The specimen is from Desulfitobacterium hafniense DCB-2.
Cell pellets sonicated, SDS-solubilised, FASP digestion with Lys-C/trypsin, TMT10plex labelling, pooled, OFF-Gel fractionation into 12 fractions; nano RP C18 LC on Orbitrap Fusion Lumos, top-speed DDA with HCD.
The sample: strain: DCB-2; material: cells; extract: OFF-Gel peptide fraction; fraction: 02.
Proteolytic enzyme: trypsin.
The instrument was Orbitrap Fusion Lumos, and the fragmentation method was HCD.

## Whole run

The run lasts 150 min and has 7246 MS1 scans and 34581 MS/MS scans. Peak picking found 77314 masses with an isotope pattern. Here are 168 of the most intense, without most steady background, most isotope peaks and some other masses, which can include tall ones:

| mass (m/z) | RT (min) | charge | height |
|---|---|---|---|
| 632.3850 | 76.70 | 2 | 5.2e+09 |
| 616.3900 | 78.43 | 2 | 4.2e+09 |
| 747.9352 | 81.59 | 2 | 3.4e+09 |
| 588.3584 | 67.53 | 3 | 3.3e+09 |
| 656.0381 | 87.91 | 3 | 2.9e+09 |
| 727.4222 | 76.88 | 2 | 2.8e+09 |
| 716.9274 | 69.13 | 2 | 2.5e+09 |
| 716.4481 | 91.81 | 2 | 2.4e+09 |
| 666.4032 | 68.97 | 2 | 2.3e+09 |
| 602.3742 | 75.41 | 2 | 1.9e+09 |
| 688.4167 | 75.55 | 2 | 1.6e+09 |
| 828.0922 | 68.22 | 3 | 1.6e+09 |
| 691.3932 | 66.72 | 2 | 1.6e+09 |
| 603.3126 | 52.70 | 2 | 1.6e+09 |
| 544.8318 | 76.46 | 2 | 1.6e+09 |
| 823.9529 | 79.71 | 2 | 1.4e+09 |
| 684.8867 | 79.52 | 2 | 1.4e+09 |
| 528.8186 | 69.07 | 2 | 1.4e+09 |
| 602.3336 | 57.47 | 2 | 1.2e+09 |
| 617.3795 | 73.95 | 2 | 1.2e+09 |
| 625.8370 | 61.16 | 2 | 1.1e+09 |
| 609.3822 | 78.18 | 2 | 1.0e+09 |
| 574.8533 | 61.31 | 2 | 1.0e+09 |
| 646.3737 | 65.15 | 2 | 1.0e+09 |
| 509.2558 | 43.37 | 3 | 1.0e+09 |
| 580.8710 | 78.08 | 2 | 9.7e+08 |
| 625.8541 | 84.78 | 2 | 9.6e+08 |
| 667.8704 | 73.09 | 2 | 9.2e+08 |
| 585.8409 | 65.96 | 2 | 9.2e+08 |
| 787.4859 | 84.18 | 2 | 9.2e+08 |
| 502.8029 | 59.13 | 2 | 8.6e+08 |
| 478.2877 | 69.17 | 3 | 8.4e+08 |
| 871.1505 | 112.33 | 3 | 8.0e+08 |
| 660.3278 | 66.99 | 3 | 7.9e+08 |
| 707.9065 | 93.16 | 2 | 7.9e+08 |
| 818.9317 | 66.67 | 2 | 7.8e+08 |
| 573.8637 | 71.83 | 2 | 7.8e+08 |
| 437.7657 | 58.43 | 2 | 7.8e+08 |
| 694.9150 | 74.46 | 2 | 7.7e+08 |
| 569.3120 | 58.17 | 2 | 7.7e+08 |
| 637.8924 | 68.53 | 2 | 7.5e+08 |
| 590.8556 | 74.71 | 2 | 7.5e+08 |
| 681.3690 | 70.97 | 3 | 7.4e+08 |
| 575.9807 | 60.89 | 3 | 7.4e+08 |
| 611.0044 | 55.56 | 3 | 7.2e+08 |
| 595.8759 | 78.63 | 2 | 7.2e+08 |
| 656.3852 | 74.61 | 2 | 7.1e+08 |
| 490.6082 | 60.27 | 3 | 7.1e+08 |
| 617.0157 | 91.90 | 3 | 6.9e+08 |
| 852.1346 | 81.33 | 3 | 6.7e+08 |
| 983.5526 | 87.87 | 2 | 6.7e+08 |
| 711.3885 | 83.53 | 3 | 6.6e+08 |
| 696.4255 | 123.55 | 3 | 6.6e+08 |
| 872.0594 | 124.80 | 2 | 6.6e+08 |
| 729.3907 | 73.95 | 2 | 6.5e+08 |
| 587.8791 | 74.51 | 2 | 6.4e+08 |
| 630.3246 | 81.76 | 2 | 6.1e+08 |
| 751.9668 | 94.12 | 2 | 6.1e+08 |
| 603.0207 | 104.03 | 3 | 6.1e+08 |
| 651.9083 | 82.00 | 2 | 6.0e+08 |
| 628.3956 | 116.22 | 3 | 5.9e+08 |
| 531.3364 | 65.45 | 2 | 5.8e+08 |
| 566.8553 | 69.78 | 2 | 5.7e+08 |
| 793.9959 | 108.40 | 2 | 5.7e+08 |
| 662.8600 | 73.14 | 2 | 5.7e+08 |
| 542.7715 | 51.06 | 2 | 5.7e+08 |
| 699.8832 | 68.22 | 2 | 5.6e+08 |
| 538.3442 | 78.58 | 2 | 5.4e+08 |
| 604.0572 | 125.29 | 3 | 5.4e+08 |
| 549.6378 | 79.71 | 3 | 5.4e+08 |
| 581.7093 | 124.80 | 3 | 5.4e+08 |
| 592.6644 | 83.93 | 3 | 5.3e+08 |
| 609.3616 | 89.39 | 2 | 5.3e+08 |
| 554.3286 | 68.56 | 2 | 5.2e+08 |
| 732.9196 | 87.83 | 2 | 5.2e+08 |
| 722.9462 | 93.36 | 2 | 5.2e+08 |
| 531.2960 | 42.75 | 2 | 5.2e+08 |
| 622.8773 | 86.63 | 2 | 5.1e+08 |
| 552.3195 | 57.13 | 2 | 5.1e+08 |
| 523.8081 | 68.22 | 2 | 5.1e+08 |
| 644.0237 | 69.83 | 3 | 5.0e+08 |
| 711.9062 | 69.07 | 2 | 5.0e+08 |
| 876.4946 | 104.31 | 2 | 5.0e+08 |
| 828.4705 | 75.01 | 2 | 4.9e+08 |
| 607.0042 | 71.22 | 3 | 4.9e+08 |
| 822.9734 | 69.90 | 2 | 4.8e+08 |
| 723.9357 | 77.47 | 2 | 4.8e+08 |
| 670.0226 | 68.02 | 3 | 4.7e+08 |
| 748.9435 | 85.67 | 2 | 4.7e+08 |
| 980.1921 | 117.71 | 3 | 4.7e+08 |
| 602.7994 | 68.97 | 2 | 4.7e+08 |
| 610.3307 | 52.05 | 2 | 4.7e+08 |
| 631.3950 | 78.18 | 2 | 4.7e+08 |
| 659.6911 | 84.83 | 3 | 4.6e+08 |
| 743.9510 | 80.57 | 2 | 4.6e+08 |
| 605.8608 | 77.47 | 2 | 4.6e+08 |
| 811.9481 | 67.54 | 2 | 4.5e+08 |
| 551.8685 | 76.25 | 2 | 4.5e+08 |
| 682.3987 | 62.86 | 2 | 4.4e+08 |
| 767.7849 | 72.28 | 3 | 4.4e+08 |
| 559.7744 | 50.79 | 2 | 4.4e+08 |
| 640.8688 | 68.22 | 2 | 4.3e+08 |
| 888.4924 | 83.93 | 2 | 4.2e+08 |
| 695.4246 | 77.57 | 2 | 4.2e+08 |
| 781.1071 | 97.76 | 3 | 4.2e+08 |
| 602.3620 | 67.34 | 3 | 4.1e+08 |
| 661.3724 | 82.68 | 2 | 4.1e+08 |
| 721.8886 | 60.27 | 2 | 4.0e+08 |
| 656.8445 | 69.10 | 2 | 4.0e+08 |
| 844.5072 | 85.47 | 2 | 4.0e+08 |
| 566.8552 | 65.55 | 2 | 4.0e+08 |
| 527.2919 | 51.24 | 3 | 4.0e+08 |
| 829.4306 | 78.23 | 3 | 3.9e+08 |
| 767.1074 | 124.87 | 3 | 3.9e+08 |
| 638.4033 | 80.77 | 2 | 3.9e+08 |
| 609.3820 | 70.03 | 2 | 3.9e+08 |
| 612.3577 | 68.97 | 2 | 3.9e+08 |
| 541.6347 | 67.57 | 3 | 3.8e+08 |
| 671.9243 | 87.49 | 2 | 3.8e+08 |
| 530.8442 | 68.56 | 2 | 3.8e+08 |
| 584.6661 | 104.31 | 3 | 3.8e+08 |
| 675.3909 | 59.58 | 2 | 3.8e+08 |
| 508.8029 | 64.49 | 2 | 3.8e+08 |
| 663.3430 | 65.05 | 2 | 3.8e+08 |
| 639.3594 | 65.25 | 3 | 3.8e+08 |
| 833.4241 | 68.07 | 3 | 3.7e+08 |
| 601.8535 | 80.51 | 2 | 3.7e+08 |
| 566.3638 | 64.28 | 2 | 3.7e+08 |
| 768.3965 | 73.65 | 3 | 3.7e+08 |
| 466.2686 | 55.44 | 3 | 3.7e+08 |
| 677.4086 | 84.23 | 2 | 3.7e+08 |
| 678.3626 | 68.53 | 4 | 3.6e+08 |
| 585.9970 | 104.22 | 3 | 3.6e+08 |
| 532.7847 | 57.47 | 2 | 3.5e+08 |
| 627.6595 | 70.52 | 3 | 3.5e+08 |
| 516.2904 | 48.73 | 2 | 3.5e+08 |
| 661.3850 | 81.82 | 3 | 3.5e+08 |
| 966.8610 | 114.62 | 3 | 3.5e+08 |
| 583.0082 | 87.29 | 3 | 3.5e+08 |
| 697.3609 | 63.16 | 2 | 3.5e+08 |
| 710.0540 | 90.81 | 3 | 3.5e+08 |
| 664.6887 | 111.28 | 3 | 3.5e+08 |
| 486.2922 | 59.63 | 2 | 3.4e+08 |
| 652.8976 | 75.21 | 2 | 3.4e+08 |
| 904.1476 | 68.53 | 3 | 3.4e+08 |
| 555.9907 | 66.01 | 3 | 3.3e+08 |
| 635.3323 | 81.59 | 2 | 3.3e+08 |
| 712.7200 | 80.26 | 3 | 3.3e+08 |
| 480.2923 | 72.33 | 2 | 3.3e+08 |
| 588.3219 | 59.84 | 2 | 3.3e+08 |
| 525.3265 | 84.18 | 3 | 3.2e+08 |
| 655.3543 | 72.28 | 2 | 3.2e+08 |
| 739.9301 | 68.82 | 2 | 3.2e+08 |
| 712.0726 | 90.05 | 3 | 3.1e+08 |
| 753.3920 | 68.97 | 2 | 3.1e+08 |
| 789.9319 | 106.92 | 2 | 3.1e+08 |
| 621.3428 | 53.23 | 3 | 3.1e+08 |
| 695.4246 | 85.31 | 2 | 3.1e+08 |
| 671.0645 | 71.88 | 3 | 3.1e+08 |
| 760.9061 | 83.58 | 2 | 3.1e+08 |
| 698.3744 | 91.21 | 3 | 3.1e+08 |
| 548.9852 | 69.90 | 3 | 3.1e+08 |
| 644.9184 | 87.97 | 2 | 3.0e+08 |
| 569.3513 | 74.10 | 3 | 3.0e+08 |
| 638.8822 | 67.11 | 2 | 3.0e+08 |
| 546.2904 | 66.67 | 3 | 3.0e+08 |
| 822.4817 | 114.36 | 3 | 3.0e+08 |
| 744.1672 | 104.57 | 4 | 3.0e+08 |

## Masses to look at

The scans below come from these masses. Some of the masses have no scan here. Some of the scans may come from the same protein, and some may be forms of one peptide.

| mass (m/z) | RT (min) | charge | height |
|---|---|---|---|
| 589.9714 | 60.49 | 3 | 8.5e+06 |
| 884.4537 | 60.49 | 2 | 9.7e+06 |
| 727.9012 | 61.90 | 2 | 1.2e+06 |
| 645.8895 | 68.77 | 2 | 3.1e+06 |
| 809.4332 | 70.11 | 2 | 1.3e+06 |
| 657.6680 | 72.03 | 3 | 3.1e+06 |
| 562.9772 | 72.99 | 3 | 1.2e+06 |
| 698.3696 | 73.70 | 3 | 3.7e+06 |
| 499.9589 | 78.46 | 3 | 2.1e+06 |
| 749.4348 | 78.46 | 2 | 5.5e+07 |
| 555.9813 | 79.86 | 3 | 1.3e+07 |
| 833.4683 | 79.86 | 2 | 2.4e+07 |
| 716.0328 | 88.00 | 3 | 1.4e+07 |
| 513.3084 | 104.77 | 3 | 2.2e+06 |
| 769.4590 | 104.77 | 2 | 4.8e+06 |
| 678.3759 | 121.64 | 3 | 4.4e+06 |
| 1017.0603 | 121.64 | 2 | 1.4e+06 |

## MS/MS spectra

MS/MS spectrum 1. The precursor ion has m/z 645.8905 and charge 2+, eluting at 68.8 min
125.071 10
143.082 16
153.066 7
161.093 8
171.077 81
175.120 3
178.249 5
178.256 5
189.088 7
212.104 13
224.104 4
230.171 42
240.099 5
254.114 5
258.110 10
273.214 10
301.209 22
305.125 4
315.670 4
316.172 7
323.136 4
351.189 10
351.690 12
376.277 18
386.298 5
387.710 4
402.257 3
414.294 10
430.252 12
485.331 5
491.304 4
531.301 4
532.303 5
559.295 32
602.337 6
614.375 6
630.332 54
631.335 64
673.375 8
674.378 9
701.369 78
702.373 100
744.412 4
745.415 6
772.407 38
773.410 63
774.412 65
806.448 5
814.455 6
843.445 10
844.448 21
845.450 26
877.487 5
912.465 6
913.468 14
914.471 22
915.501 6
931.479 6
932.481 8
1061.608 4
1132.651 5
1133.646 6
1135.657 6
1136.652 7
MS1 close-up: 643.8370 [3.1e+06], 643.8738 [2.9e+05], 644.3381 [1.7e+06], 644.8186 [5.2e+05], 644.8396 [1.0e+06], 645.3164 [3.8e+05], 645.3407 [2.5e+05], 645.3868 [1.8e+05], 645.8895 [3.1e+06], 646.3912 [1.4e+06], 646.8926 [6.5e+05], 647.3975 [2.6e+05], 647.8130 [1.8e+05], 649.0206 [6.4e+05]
Explained peaks: y1 +K[TMT6plex] at 376.277 | y2 +D at 491.304 | y5 +SEV at 806.448 | y6 +A at 877.487 | b1 +[TMT6plex]-A at 301.209 | b2 +I at 414.294 | b3 +A at 485.331 | b7 at 915.501 | a1 at 273.214 | a2 at 386.298 | tag ion at 230.171
First choice: [TMT6plex]-AIASEVDK[TMT6plex]
How sure: 90%

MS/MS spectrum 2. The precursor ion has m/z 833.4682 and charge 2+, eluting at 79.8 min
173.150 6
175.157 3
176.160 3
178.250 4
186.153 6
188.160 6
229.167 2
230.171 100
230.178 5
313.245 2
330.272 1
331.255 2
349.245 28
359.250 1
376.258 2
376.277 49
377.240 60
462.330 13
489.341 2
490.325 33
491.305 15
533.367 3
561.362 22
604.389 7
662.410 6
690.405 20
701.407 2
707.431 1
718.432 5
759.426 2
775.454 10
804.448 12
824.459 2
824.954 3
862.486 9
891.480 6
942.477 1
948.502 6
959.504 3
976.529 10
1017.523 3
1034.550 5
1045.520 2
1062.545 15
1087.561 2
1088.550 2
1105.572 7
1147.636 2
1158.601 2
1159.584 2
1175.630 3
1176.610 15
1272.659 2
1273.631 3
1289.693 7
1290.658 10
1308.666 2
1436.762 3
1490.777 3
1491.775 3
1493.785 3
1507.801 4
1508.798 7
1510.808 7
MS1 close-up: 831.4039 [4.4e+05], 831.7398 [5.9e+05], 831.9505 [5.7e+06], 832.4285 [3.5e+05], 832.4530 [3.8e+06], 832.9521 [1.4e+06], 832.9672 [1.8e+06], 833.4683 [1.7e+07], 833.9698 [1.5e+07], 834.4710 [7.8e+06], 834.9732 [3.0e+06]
Explained peaks: y1 +K[TMT6plex] at 376.277 | y2 +D at 491.305 | y3 +I at 604.389 | y4 +N at 718.432 | y5 +G at 775.454 | y6 +S at 862.486 | y7 +N at 976.529 | y8 +E at 1105.572 | y9 +A at 1176.610 | y10 +I at 1289.693 | b1 +[TMT6plex]-F at 377.240 | b2 +I at 490.325 | b3 +A at 561.362 | b4 +E at 690.405 | b5 +N at 804.448 | b6 +S at 891.480 | b7 +G at 948.502 | b8 +N at 1062.545 | b9 +I at 1175.630 | b10 +D at 1290.658 | y1-17 at 359.250 | y4-17 at 701.407 | y7-17 at 959.504 | y8-18 at 1087.561 | y8-17 at 1088.550 | y9-17 at 1159.584 | b8-17 at 1045.520 | b9-17 at 1158.601 | b10-17 at 1273.631 | a1 at 349.245 | a2 at 462.330 | a3 at 533.367 | a4 at 662.410 | a8 at 1034.550 | a9 at 1147.636 | precursor-18^2+ at 824.459 | precursor-17^2+ at 824.954 | tag ion at 230.171
First choice: [TMT6plex]-FIAENSGNIDK[TMT6plex]
How sure: 99%

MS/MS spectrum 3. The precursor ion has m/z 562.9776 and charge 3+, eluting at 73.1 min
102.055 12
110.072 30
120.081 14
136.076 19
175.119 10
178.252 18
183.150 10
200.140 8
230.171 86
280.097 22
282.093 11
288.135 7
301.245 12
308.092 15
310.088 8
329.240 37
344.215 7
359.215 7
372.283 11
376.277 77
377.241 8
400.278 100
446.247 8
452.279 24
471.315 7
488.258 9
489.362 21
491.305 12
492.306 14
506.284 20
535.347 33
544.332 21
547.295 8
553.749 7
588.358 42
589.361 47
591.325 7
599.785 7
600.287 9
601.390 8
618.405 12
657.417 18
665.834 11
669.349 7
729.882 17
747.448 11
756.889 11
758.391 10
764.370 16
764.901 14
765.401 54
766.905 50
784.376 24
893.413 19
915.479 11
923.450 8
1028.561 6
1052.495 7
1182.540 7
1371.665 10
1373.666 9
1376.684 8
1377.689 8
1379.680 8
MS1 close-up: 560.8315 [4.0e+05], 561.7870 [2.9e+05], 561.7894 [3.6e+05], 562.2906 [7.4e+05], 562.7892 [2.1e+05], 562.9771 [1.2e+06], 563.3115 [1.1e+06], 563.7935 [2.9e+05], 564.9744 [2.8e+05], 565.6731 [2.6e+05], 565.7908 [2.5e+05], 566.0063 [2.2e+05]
Explained peaks: y1 +K[TMT6plex] at 376.277 | y2 +I at 489.362 | y3 +E at 618.405 | y4 +E at 747.448 | y5^2+ +R at 452.279 | y7^2+ +YD at 591.325 | b1 +[TMT6plex]-F at 377.241 | b2 +E at 506.284 | b3 +Y at 669.349 | b4 +D at 784.376 | b7^2+ +REE at 599.785 | b5-17 at 923.450 | b6-17 at 1052.495 | imm. E at 102.055 | imm. F at 120.081 | imm. Y at 136.076 | tag ion at 230.171 | b7^2+ M+1 at 600.287
First choice: [TMT6plex]-FEYDREEIK[TMT6plex]
How sure: 99%

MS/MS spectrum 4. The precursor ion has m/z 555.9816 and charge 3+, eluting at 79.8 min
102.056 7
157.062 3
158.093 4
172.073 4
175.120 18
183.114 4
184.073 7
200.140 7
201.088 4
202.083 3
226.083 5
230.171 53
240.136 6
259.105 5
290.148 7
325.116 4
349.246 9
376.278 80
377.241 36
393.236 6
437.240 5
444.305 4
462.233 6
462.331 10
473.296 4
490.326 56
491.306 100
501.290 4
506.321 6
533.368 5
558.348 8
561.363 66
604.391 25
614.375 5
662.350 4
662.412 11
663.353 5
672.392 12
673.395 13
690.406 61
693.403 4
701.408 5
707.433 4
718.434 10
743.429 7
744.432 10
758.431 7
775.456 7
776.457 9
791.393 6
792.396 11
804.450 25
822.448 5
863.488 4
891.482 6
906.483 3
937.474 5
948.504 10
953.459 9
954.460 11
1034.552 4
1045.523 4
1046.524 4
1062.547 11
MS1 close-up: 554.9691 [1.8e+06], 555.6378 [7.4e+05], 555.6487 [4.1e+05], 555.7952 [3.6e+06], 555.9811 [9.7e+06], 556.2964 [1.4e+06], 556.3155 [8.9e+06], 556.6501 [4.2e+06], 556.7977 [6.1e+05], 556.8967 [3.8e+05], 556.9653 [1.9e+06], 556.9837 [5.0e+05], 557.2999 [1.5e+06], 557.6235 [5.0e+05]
The same neutral mass as scan 2, in a different charge state and at about the same time. Shared peaks include that scan's b6, b7, b8, y1, y2, y3, y4 and y5.
Explained peaks: y1 +K[TMT6plex] at 376.278 | y2 +D at 491.306 | y3 +I at 604.391 | y4 +N at 718.434 | y5 +G at 775.456 | b1 +[TMT6plex]-F at 377.241 | b2 +I at 490.326 | b3 +A at 561.363 | b4 +E at 690.406 | b5 +N at 804.450 | b6 +S at 891.482 | b7 +G at 948.504 | b8 +N at 1062.547 | y2-18 at 473.296 | y4-17 at 701.408 | y5-17 at 758.431 | b4-18 at 672.392 | b8-17 at 1045.523 | a1 at 349.246 | a2 at 462.331 | a3 at 533.368 | a4 at 662.412 | a5 at 776.457 | a6 at 863.488 | a8 at 1034.552 | internal-GN at 172.073 | internal-NS-18 at 184.073 | internal-AE at 201.088 | internal-NS at 202.083 | internal-NSG at 259.105 | imm. E at 102.056 | tag ion at 230.171 | b8-17 M+1 at 1046.524
First choice: [TMT6plex]-FIAENSGNIDK[TMT6plex]
How sure: 99%

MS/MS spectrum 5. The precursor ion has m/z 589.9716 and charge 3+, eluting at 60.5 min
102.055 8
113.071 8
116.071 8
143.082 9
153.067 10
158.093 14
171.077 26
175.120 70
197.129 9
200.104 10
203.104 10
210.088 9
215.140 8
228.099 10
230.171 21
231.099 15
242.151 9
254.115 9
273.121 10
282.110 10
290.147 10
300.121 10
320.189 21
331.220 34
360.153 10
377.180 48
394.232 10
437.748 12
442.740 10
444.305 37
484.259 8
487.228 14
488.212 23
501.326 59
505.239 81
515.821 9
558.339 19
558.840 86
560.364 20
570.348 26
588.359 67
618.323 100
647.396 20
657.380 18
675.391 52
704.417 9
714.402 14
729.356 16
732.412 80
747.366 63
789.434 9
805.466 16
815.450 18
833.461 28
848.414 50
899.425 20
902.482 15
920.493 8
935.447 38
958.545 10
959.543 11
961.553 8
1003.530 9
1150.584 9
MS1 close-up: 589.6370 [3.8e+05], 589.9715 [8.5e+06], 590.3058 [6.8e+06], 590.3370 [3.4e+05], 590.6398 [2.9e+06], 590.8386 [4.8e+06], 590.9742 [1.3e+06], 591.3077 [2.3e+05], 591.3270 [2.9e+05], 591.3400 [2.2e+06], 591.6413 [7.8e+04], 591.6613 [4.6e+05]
Explained peaks: y1 +R at 175.120 | y2 +D at 290.147 | y3 +S at 377.180 | y4 +Q at 505.239 | y5 +I at 618.323 | y6 +E at 747.366 | y7 +T at 848.414 | y8 +S at 935.447 | b1 +[TMT6plex]-T at 331.220 | b2 +L at 444.305 | b3 +G at 501.326 | b4 +S at 588.359 | b5 +S at 675.391 | b6 +G at 732.412 | b7 +T at 833.461 | b8 +S at 920.493 | b10 +TE at 1150.584 | y1-17 at 158.093 | y2-17 at 273.121 | y3-17 at 360.153 | y4-18 at 487.228 | y4-17 at 488.212 | y6-18 at 729.356 | b4-18 at 570.348 | b5-18 at 657.380 | b6-18 at 714.402 | b7-18 at 815.450 | b8-18 at 902.482 | b9-18 at 1003.530 | a4 at 560.364 | a5 at 647.396 | a6 at 704.417 | a7 at 805.466 | internal-TE-28 at 203.104 | internal-TE at 231.099 | internal-IQ at 242.151 | imm. E at 102.055 | tag ion at 230.171
First choice: [TMT6plex]-TLGSSGTSTEIQSDR
How sure: 99%

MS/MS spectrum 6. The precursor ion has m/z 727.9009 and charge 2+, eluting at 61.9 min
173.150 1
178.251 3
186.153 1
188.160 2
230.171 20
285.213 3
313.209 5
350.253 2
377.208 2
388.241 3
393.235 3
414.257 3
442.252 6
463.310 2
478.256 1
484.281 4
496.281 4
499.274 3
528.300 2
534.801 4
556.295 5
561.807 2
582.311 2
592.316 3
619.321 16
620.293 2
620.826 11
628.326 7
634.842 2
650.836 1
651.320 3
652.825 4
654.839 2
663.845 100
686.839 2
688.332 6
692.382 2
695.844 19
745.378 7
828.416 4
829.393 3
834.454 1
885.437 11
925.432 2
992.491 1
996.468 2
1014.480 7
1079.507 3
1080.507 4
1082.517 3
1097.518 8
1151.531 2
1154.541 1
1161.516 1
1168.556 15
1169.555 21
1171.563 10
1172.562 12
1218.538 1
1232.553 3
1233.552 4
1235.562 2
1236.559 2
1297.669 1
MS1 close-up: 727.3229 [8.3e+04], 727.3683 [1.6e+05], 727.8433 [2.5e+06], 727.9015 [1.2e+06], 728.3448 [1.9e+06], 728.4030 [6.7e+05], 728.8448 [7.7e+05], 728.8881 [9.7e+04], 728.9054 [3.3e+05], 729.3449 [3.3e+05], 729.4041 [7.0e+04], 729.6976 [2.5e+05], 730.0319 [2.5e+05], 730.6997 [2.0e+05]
Explained peaks: y2 +SK[TMT6plex] at 463.310 | y6 at 834.454 | b1 +[TMT6plex]-Y at 393.235 | b4 +VEA at 692.382 | b7 +AND at 992.491 | tag ion at 230.171
First choice: [TMT6plex]-YVEAANDSK[TMT6plex]
How sure: 65%

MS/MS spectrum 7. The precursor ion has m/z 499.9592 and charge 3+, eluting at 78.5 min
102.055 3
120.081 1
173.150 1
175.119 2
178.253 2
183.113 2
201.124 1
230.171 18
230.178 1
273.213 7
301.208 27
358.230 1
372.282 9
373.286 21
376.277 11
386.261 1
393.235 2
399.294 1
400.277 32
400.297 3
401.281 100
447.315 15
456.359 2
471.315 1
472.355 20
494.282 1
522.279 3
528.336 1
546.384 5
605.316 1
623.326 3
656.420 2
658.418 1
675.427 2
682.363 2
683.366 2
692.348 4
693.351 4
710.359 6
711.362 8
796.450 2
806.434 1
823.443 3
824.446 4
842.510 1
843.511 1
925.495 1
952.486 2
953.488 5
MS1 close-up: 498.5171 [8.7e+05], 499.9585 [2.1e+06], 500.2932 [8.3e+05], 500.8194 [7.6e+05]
Explained peaks: y1 +K[TMT6plex] at 376.277 | y2 +A at 447.315 | y3 +V at 546.384 | y4 +E at 675.427 | b1 +[TMT6plex]-Y at 393.235 | b2 +E at 522.279 | b3 +T at 623.326 | b4 +S at 710.359 | b5 +L at 823.443 | b6 +E at 952.486 | b3-18 at 605.316 | b4-18 at 692.348 | a4 at 682.363 | precursor-17^3+ at 494.282 | imm. E at 102.055 | tag ion at 230.171
First choice: [TMT6plex]-YETSLEVAK[TMT6plex]
How sure: 99%

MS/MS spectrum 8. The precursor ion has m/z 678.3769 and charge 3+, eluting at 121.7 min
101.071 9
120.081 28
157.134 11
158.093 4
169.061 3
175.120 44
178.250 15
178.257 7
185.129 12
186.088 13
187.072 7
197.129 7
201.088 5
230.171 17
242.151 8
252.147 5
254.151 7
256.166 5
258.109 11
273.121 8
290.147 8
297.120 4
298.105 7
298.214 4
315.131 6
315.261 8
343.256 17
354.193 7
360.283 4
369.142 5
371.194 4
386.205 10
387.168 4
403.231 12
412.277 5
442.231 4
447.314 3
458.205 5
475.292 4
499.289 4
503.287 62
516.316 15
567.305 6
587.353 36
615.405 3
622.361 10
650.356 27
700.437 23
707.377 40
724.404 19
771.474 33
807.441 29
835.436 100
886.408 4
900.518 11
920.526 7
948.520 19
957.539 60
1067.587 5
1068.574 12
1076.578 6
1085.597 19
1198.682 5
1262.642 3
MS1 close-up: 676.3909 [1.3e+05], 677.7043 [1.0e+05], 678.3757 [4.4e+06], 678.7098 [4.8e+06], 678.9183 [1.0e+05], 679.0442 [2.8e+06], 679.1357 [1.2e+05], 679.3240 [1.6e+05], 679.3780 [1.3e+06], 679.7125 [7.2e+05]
Explained peaks: y1 +R at 175.120 | y2 +D at 290.147 | y3 +L at 403.231 | y4 +L at 516.316 | y5 +A at 587.353 | y6 +I at 700.437 | y7 +A at 771.474 | y8 +E at 900.518 | y9 +G at 957.539 | y10 +Q at 1085.597 | y11 +L at 1198.682 | b1 +[TMT6plex]-I at 343.256 | b2 +C[Carbamidomethyl] at 503.287 | b3 +F at 650.356 | b4 +G at 707.377 | b5 +Q at 835.436 | b6 +L at 948.520 | b7 +Q at 1076.578 | b9 +GE at 1262.642 | y1-17 at 158.093 | y2-17 at 273.121 | y3-17 at 386.205 | y4-17 at 499.289 | y10-18 at 1067.587 | y10-17 at 1068.574 | a1 at 315.261 | a2 at 475.292 | a3 at 622.361 | a5 at 807.441 | a6 at 920.526 | internal-AI-28 at 157.134 | internal-GE-18 at 169.061 | internal-AI at 185.129 | internal-GQ at 186.088 | internal-GE at 187.072 | internal-EA at 201.088 | internal-QL at 242.151 | internal-AIA at 256.166 | internal-GEA at 258.109 | internal-QGE-18 at 297.120 | internal-IAL at 298.214 | internal-QGE at 315.131 | internal-GEAI at 371.194 | imm. Q at 101.071 | imm. F at 120.081 | tag ion at 230.171
First choice: [TMT6plex]-IC[Carbamidomethyl]FGQLQGEAIALLDR
How sure: 99%

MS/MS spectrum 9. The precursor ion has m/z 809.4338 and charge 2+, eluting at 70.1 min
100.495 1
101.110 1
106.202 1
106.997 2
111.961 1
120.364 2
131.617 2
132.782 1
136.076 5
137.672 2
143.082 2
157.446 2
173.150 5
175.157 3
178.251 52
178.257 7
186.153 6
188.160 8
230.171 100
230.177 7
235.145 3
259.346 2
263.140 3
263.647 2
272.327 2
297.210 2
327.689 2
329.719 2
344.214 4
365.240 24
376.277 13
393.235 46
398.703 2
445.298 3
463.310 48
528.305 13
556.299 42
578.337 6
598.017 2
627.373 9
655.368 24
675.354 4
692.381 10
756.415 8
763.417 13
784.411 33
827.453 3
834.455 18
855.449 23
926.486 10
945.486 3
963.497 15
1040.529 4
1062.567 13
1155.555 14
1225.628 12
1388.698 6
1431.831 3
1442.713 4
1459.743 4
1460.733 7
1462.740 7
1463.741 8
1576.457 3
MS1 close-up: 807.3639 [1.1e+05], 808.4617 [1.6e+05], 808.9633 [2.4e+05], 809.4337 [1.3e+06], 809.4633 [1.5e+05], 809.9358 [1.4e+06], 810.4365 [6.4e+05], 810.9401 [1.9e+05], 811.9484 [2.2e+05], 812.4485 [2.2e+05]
Explained peaks: y1 +K[TMT6plex] at 376.277 | y2 +S at 463.310 | y3 +D at 578.337 | y4 +N at 692.381 | y5 +A at 763.417 | y6 +A at 834.455 | y7 +E at 963.497 | y8 +V at 1062.567 | y9 +Y at 1225.628 | b1 +[TMT6plex]-Y at 393.235 | b2 +Y at 556.299 | b3 +V at 655.368 | b4 +E at 784.411 | b5 +A at 855.449 | b6 +A at 926.486 | b7 +N at 1040.529 | b8 +D at 1155.555 | y2-18 at 445.298 | y4-17 at 675.354 | y7-18 at 945.486 | a1 at 365.240 | a2 at 528.305 | a3 at 627.373 | a4 at 756.415 | a5 at 827.453 | internal-AA at 143.082 | internal-YV-28 at 235.145 | internal-YV at 263.140 | imm. Y at 136.076 | tag ion at 230.171
First choice: [TMT6plex]-YYVEAANDSK[TMT6plex]
How sure: 99%

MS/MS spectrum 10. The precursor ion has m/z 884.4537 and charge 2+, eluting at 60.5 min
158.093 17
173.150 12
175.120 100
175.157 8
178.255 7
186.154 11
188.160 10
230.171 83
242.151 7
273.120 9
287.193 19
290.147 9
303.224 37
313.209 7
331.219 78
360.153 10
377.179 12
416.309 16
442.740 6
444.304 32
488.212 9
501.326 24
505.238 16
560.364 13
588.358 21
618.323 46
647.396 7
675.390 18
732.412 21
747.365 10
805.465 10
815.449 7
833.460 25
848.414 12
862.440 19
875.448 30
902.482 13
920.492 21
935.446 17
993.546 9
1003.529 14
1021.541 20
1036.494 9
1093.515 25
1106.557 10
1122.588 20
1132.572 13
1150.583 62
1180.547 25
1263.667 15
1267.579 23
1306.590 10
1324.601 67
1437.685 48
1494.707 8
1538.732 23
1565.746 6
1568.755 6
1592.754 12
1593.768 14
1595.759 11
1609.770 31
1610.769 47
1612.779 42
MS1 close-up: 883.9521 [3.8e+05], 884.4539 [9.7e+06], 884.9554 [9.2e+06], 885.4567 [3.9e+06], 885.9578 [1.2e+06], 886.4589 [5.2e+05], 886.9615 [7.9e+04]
The same neutral mass as scan 5, at another charge and at about the same time. Recurring here: that scan's y1, y2, y3, y4, y5, y6, y7 and y8.
Explained peaks: y1 +R at 175.120 | y2 +D at 290.147 | y3 +S at 377.179 | y4 +Q at 505.238 | y5 +I at 618.323 | y6 +E at 747.365 | y7 +T at 848.414 | y8 +S at 935.446 | y9 +T at 1036.494 | y10 +G at 1093.515 | y11 +S at 1180.547 | y12 +S at 1267.579 | y13 +G at 1324.601 | y14 +L at 1437.685 | b1 +[TMT6plex]-T at 331.219 | b2 +L at 444.304 | b3 +G at 501.326 | b4 +S at 588.358 | b5 +S at 675.390 | b6 +G at 732.412 | b7 +T at 833.460 | b8 +S at 920.492 | b9 +T at 1021.541 | b10 +E at 1150.583 | b11 +I at 1263.667 | y1-17 at 158.093 | y2-17 at 273.120 | y3-17 at 360.153 | y4-17 at 488.212 | y13-18 at 1306.590 | b7-18 at 815.449 | b8-18 at 902.482 | b9-18 at 1003.529 | b10-18 at 1132.572 | a1 at 303.224 | a2 at 416.309 | a4 at 560.364 | a5 at 647.396 | a7 at 805.465 | a9 at 993.546 | a10 at 1122.588 | precursor-18^2+ at 875.448 | internal-IQ at 242.151 | tag ion at 230.171
First choice: [TMT6plex]-TLGSSGTSTEIQSDR
How sure: 99%

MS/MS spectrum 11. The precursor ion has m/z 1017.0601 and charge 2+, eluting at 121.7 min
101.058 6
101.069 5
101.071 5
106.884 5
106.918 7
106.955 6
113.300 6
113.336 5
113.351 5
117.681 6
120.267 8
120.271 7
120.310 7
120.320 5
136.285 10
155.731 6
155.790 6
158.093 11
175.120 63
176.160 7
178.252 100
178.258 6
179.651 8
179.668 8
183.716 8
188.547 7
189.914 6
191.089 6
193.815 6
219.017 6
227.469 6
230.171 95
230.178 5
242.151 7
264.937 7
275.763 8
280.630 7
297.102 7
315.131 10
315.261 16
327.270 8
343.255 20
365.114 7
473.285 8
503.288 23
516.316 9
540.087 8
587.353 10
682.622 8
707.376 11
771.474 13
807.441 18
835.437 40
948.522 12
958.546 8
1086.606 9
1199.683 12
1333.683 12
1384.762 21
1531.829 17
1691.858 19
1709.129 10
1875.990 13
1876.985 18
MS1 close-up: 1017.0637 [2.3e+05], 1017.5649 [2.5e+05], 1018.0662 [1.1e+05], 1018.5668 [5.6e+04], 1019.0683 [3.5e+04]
The same neutral mass as scan 8, in a different charge state and at about the same time. The peaks in common include that scan's b2, b4, b5, b6, y1, y4, y5 and y7.
Explained peaks: y1 +R at 175.120 | y4 +LLD at 516.316 | y5 +A at 587.353 | y7 +AI at 771.474 | b1 +[TMT6plex]-I at 343.255 | b2 +C[Carbamidomethyl] at 503.288 | b4 +FG at 707.376 | b5 +Q at 835.437 | b6 +L at 948.522 | b10 at 1333.683 | y1-17 at 158.093 | a1 at 315.261 | a5 at 807.441 | internal-QGE at 315.131 | imm. Q at 101.071 | tag ion at 230.171
First choice: [TMT6plex]-IC[Carbamidomethyl]FGQLQGEAIALLDR
How sure: 99%

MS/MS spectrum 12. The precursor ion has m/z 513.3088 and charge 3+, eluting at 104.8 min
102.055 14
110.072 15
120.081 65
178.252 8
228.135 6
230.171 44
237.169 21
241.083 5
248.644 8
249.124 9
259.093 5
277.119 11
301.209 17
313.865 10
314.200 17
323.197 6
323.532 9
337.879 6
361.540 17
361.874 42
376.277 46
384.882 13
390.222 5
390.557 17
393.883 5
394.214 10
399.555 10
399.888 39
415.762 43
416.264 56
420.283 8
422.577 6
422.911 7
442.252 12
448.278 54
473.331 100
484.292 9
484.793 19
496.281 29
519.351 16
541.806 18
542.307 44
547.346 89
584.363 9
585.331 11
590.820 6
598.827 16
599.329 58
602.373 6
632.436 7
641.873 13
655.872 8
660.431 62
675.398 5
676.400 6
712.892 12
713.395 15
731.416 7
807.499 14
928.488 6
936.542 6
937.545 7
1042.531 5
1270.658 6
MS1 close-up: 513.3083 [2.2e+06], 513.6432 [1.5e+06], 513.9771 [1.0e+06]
Explained peaks: y1 +K[TMT6plex] at 376.277 | y2 +P at 473.331 | y2^2+ at 237.169 | y3 +E at 602.373 | y4 +E at 731.416 | b1 +[TMT6plex]-A at 301.209 | b2 +F at 448.278 | b3 +V at 547.346 | b4 +I at 660.431 | b5 +F at 807.499 | b6 +E at 936.542 | y3-18 at 584.363 | a2 at 420.283 | a3 at 519.351 | a4 at 632.436 | internal-EE-18 at 241.083 | internal-FE-28 at 249.124 | internal-EE at 259.093 | internal-FE at 277.119 | imm. E at 102.055 | imm. F at 120.081 | tag ion at 230.171 | b6 M+1 at 937.545
First choice: [TMT6plex]-AFVIFEEPK[TMT6plex]
How sure: 99%

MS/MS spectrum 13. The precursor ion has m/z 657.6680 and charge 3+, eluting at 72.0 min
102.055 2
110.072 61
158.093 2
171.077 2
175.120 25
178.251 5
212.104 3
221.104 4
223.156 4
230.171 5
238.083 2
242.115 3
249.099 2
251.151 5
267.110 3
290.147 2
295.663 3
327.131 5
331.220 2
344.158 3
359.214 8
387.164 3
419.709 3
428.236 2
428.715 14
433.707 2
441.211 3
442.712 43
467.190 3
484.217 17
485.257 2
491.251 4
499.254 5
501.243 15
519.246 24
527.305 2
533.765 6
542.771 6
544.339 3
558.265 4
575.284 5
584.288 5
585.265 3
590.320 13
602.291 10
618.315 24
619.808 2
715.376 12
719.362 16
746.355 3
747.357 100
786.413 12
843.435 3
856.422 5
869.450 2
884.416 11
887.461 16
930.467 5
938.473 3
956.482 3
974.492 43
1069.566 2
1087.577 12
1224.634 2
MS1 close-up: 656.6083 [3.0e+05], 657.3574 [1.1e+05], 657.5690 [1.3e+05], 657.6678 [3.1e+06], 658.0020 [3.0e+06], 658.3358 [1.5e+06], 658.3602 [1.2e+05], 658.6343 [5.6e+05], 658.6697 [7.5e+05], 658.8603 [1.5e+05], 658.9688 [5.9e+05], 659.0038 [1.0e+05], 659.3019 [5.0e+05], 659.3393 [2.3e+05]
Explained peaks: y1 +R at 175.120 | y2 +D at 290.147 | y4 +PN at 501.243 | y5 +T at 602.291 | y6 +L at 715.376 | y7 +A at 786.413 | y8 +T at 887.461 | y9 +S at 974.492 | y10 +L at 1087.577 | y11 +H at 1224.634 | b1 +[TMT6plex]-E at 359.214 | b2 +C[Carbamidomethyl] at 519.246 | b3 +V at 618.315 | b4 +E at 747.357 | b5 +H at 884.416 | b5^2+ at 442.712 | b6^2+ +L at 499.254 | b7^2+ +S at 542.771 | y1-17 at 158.093 | y3-17 at 387.164 | y4-17 at 484.217 | y5-17 at 585.265 | y8-18 at 869.450 | y9-18 at 956.482 | y10-18 at 1069.566 | b5-18^2+ at 433.707 | b7-18^2+ at 533.765 | b9-18^2+ at 619.808 | a1 at 331.220 | a2 at 491.251 | a3 at 590.320 | a4 at 719.362 | a5 at 856.422 | internal-PN at 212.104 | internal-HL-28 at 223.156 | internal-EH-18 at 249.099 | internal-HL at 251.151 | internal-EH at 267.110 | internal-PND at 327.131 | imm. E at 102.055 | imm. H at 110.072 | tag ion at 230.171
First choice: [TMT6plex]-EC[Carbamidomethyl]VEHLSTALTPNDR
How sure: 99%

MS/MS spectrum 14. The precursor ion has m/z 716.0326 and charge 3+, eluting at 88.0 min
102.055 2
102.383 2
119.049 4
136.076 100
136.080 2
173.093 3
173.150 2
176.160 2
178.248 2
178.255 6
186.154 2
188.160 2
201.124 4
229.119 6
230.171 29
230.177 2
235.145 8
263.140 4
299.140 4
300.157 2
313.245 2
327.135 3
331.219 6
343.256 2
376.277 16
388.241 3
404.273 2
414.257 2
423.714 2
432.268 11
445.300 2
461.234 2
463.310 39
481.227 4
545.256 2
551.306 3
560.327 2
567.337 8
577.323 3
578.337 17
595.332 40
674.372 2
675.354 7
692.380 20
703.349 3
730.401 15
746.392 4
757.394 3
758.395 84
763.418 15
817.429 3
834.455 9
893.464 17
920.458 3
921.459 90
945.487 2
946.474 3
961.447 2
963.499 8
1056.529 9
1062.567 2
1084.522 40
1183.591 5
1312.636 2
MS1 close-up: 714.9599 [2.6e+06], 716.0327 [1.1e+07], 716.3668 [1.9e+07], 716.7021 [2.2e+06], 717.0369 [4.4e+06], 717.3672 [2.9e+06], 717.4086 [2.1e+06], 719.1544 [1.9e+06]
Compared with scan 9, this peptide measures about 528.22 Da heavier. Recurring here: scan 9's y1, y2, y3, y4, y5, y6, y7 and y8. Shifted by that mass: scan 9's b1 to 921.459 (b5 here), b2 to 1084.522 (b6 here), b3 to 1183.591 (b7 here), b4 to 1312.636 (b8 here).
Explained peaks: y1 +K[TMT6plex] at 376.277 | y2 +S at 463.310 | y3 +D at 578.337 | y4 +N at 692.380 | y5 +A at 763.418 | y6 +A at 834.455 | y7 +E at 963.499 | y8 +V at 1062.567 | b1 +[TMT6plex]-T at 331.219 | b2 +T at 432.268 | b3 +Y at 595.332 | b4 +Y at 758.395 | b5 +Y at 921.459 | b6 +Y at 1084.522 | b7 +V at 1183.591 | b8 +E at 1312.636 | y2-18 at 445.300 | y3-18 at 560.327 | y4-18 at 674.372 | y4-17 at 675.354 | y5-17 at 746.392 | y6-17 at 817.429 | y7-18 at 945.487 | y7-17 at 946.474 | b2-18 at 414.257 | b3-18 at 577.323 | a2 at 404.273 | a3 at 567.337 | a4 at 730.401 | a5 at 893.464 | a6 at 1056.529 | internal-VE-28 at 201.124 | internal-VE at 229.119 | internal-YV-28 at 235.145 | internal-YV at 263.140 | internal-YY-28 at 299.140 | internal-VEA at 300.157 | internal-YY at 327.135 | imm. E at 102.055 | imm. Y at 136.076 | tag ion at 230.171
First choice: [TMT6plex]-TTYYYYVEAANDSK[TMT6plex]
How sure: 99%

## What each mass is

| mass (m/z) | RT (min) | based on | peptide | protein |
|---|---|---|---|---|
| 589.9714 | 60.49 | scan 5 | [TMT6plex]-TLGSSGTSTEIQSDR | Putative cell wall binding repeat 2-containing protein (B8FWI5) |
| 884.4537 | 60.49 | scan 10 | [TMT6plex]-TLGSSGTSTEIQSDR | Putative cell wall binding repeat 2-containing protein (B8FWI5) |
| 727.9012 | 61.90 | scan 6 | [TMT6plex]-YVEAANDSK[TMT6plex] (uncertain) | Putative cell wall binding repeat 2-containing protein (B8FWI5), if the peptide is right |
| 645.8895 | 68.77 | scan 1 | [TMT6plex]-AIASEVDK[TMT6plex] | CRISPR-associated HD domain protein (B8FSK9) |
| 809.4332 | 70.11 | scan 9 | [TMT6plex]-YYVEAANDSK[TMT6plex] | Putative cell wall binding repeat 2-containing protein (B8FWI5) |
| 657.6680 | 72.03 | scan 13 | [TMT6plex]-EC[Carbamidomethyl]VEHLSTALTPNDR | CRISPR-associated HD domain protein (B8FSK9) |
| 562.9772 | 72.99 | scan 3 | [TMT6plex]-FEYDREEIK[TMT6plex] | CRISPR-associated HD domain protein (B8FSK9) |
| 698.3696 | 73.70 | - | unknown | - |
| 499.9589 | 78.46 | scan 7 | [TMT6plex]-YETSLEVAK[TMT6plex] | Putative cell wall binding repeat 2-containing protein (B8FWI5) |
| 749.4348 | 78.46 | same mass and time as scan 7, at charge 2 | [TMT6plex]-YETSLEVAK[TMT6plex] | Putative cell wall binding repeat 2-containing protein (B8FWI5) |
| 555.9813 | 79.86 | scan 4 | [TMT6plex]-FIAENSGNIDK[TMT6plex] | Putative cell wall binding repeat 2-containing protein (B8FWI5) |
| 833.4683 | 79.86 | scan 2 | [TMT6plex]-FIAENSGNIDK[TMT6plex] | Putative cell wall binding repeat 2-containing protein (B8FWI5) |
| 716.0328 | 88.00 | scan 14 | [TMT6plex]-TTYYYYVEAANDSK[TMT6plex] | Putative cell wall binding repeat 2-containing protein (B8FWI5) |
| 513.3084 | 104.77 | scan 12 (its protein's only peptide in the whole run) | [TMT6plex]-AFVIFEEPK[TMT6plex] | Dhaf_3052 (rests on one peptide) |
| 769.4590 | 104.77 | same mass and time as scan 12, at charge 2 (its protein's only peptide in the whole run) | [TMT6plex]-AFVIFEEPK[TMT6plex] | Dhaf_3052 (rests on one peptide) |
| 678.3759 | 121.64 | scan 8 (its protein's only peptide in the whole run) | [TMT6plex]-IC[Carbamidomethyl]FGQLQGEAIALLDR | 5-carboxymethyl-2-hydroxymuconate Delta-isomerase (B8G018) (rests on one peptide) |
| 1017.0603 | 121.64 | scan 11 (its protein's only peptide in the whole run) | [TMT6plex]-IC[Carbamidomethyl]FGQLQGEAIALLDR | 5-carboxymethyl-2-hydroxymuconate Delta-isomerase (B8G018) (rests on one peptide) |

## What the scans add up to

- Scans 1, 3 and 13: 3 peptides of CRISPR-associated HD domain protein (Dhaf_2186, B8FSK9). These scans cover residues 130-137, 154-162 and 490-504 of its 729 residues.
- Scans 2, 4, 5, 7, 9, 10 and 14: 5 peptides of Putative cell wall binding repeat 2-containing protein (Dhaf_4482, B8FWI5). These scans cover residues 118-132, 238-246, 389-399 and 768-781 of its 795 residues. Scan 6 may belong here too.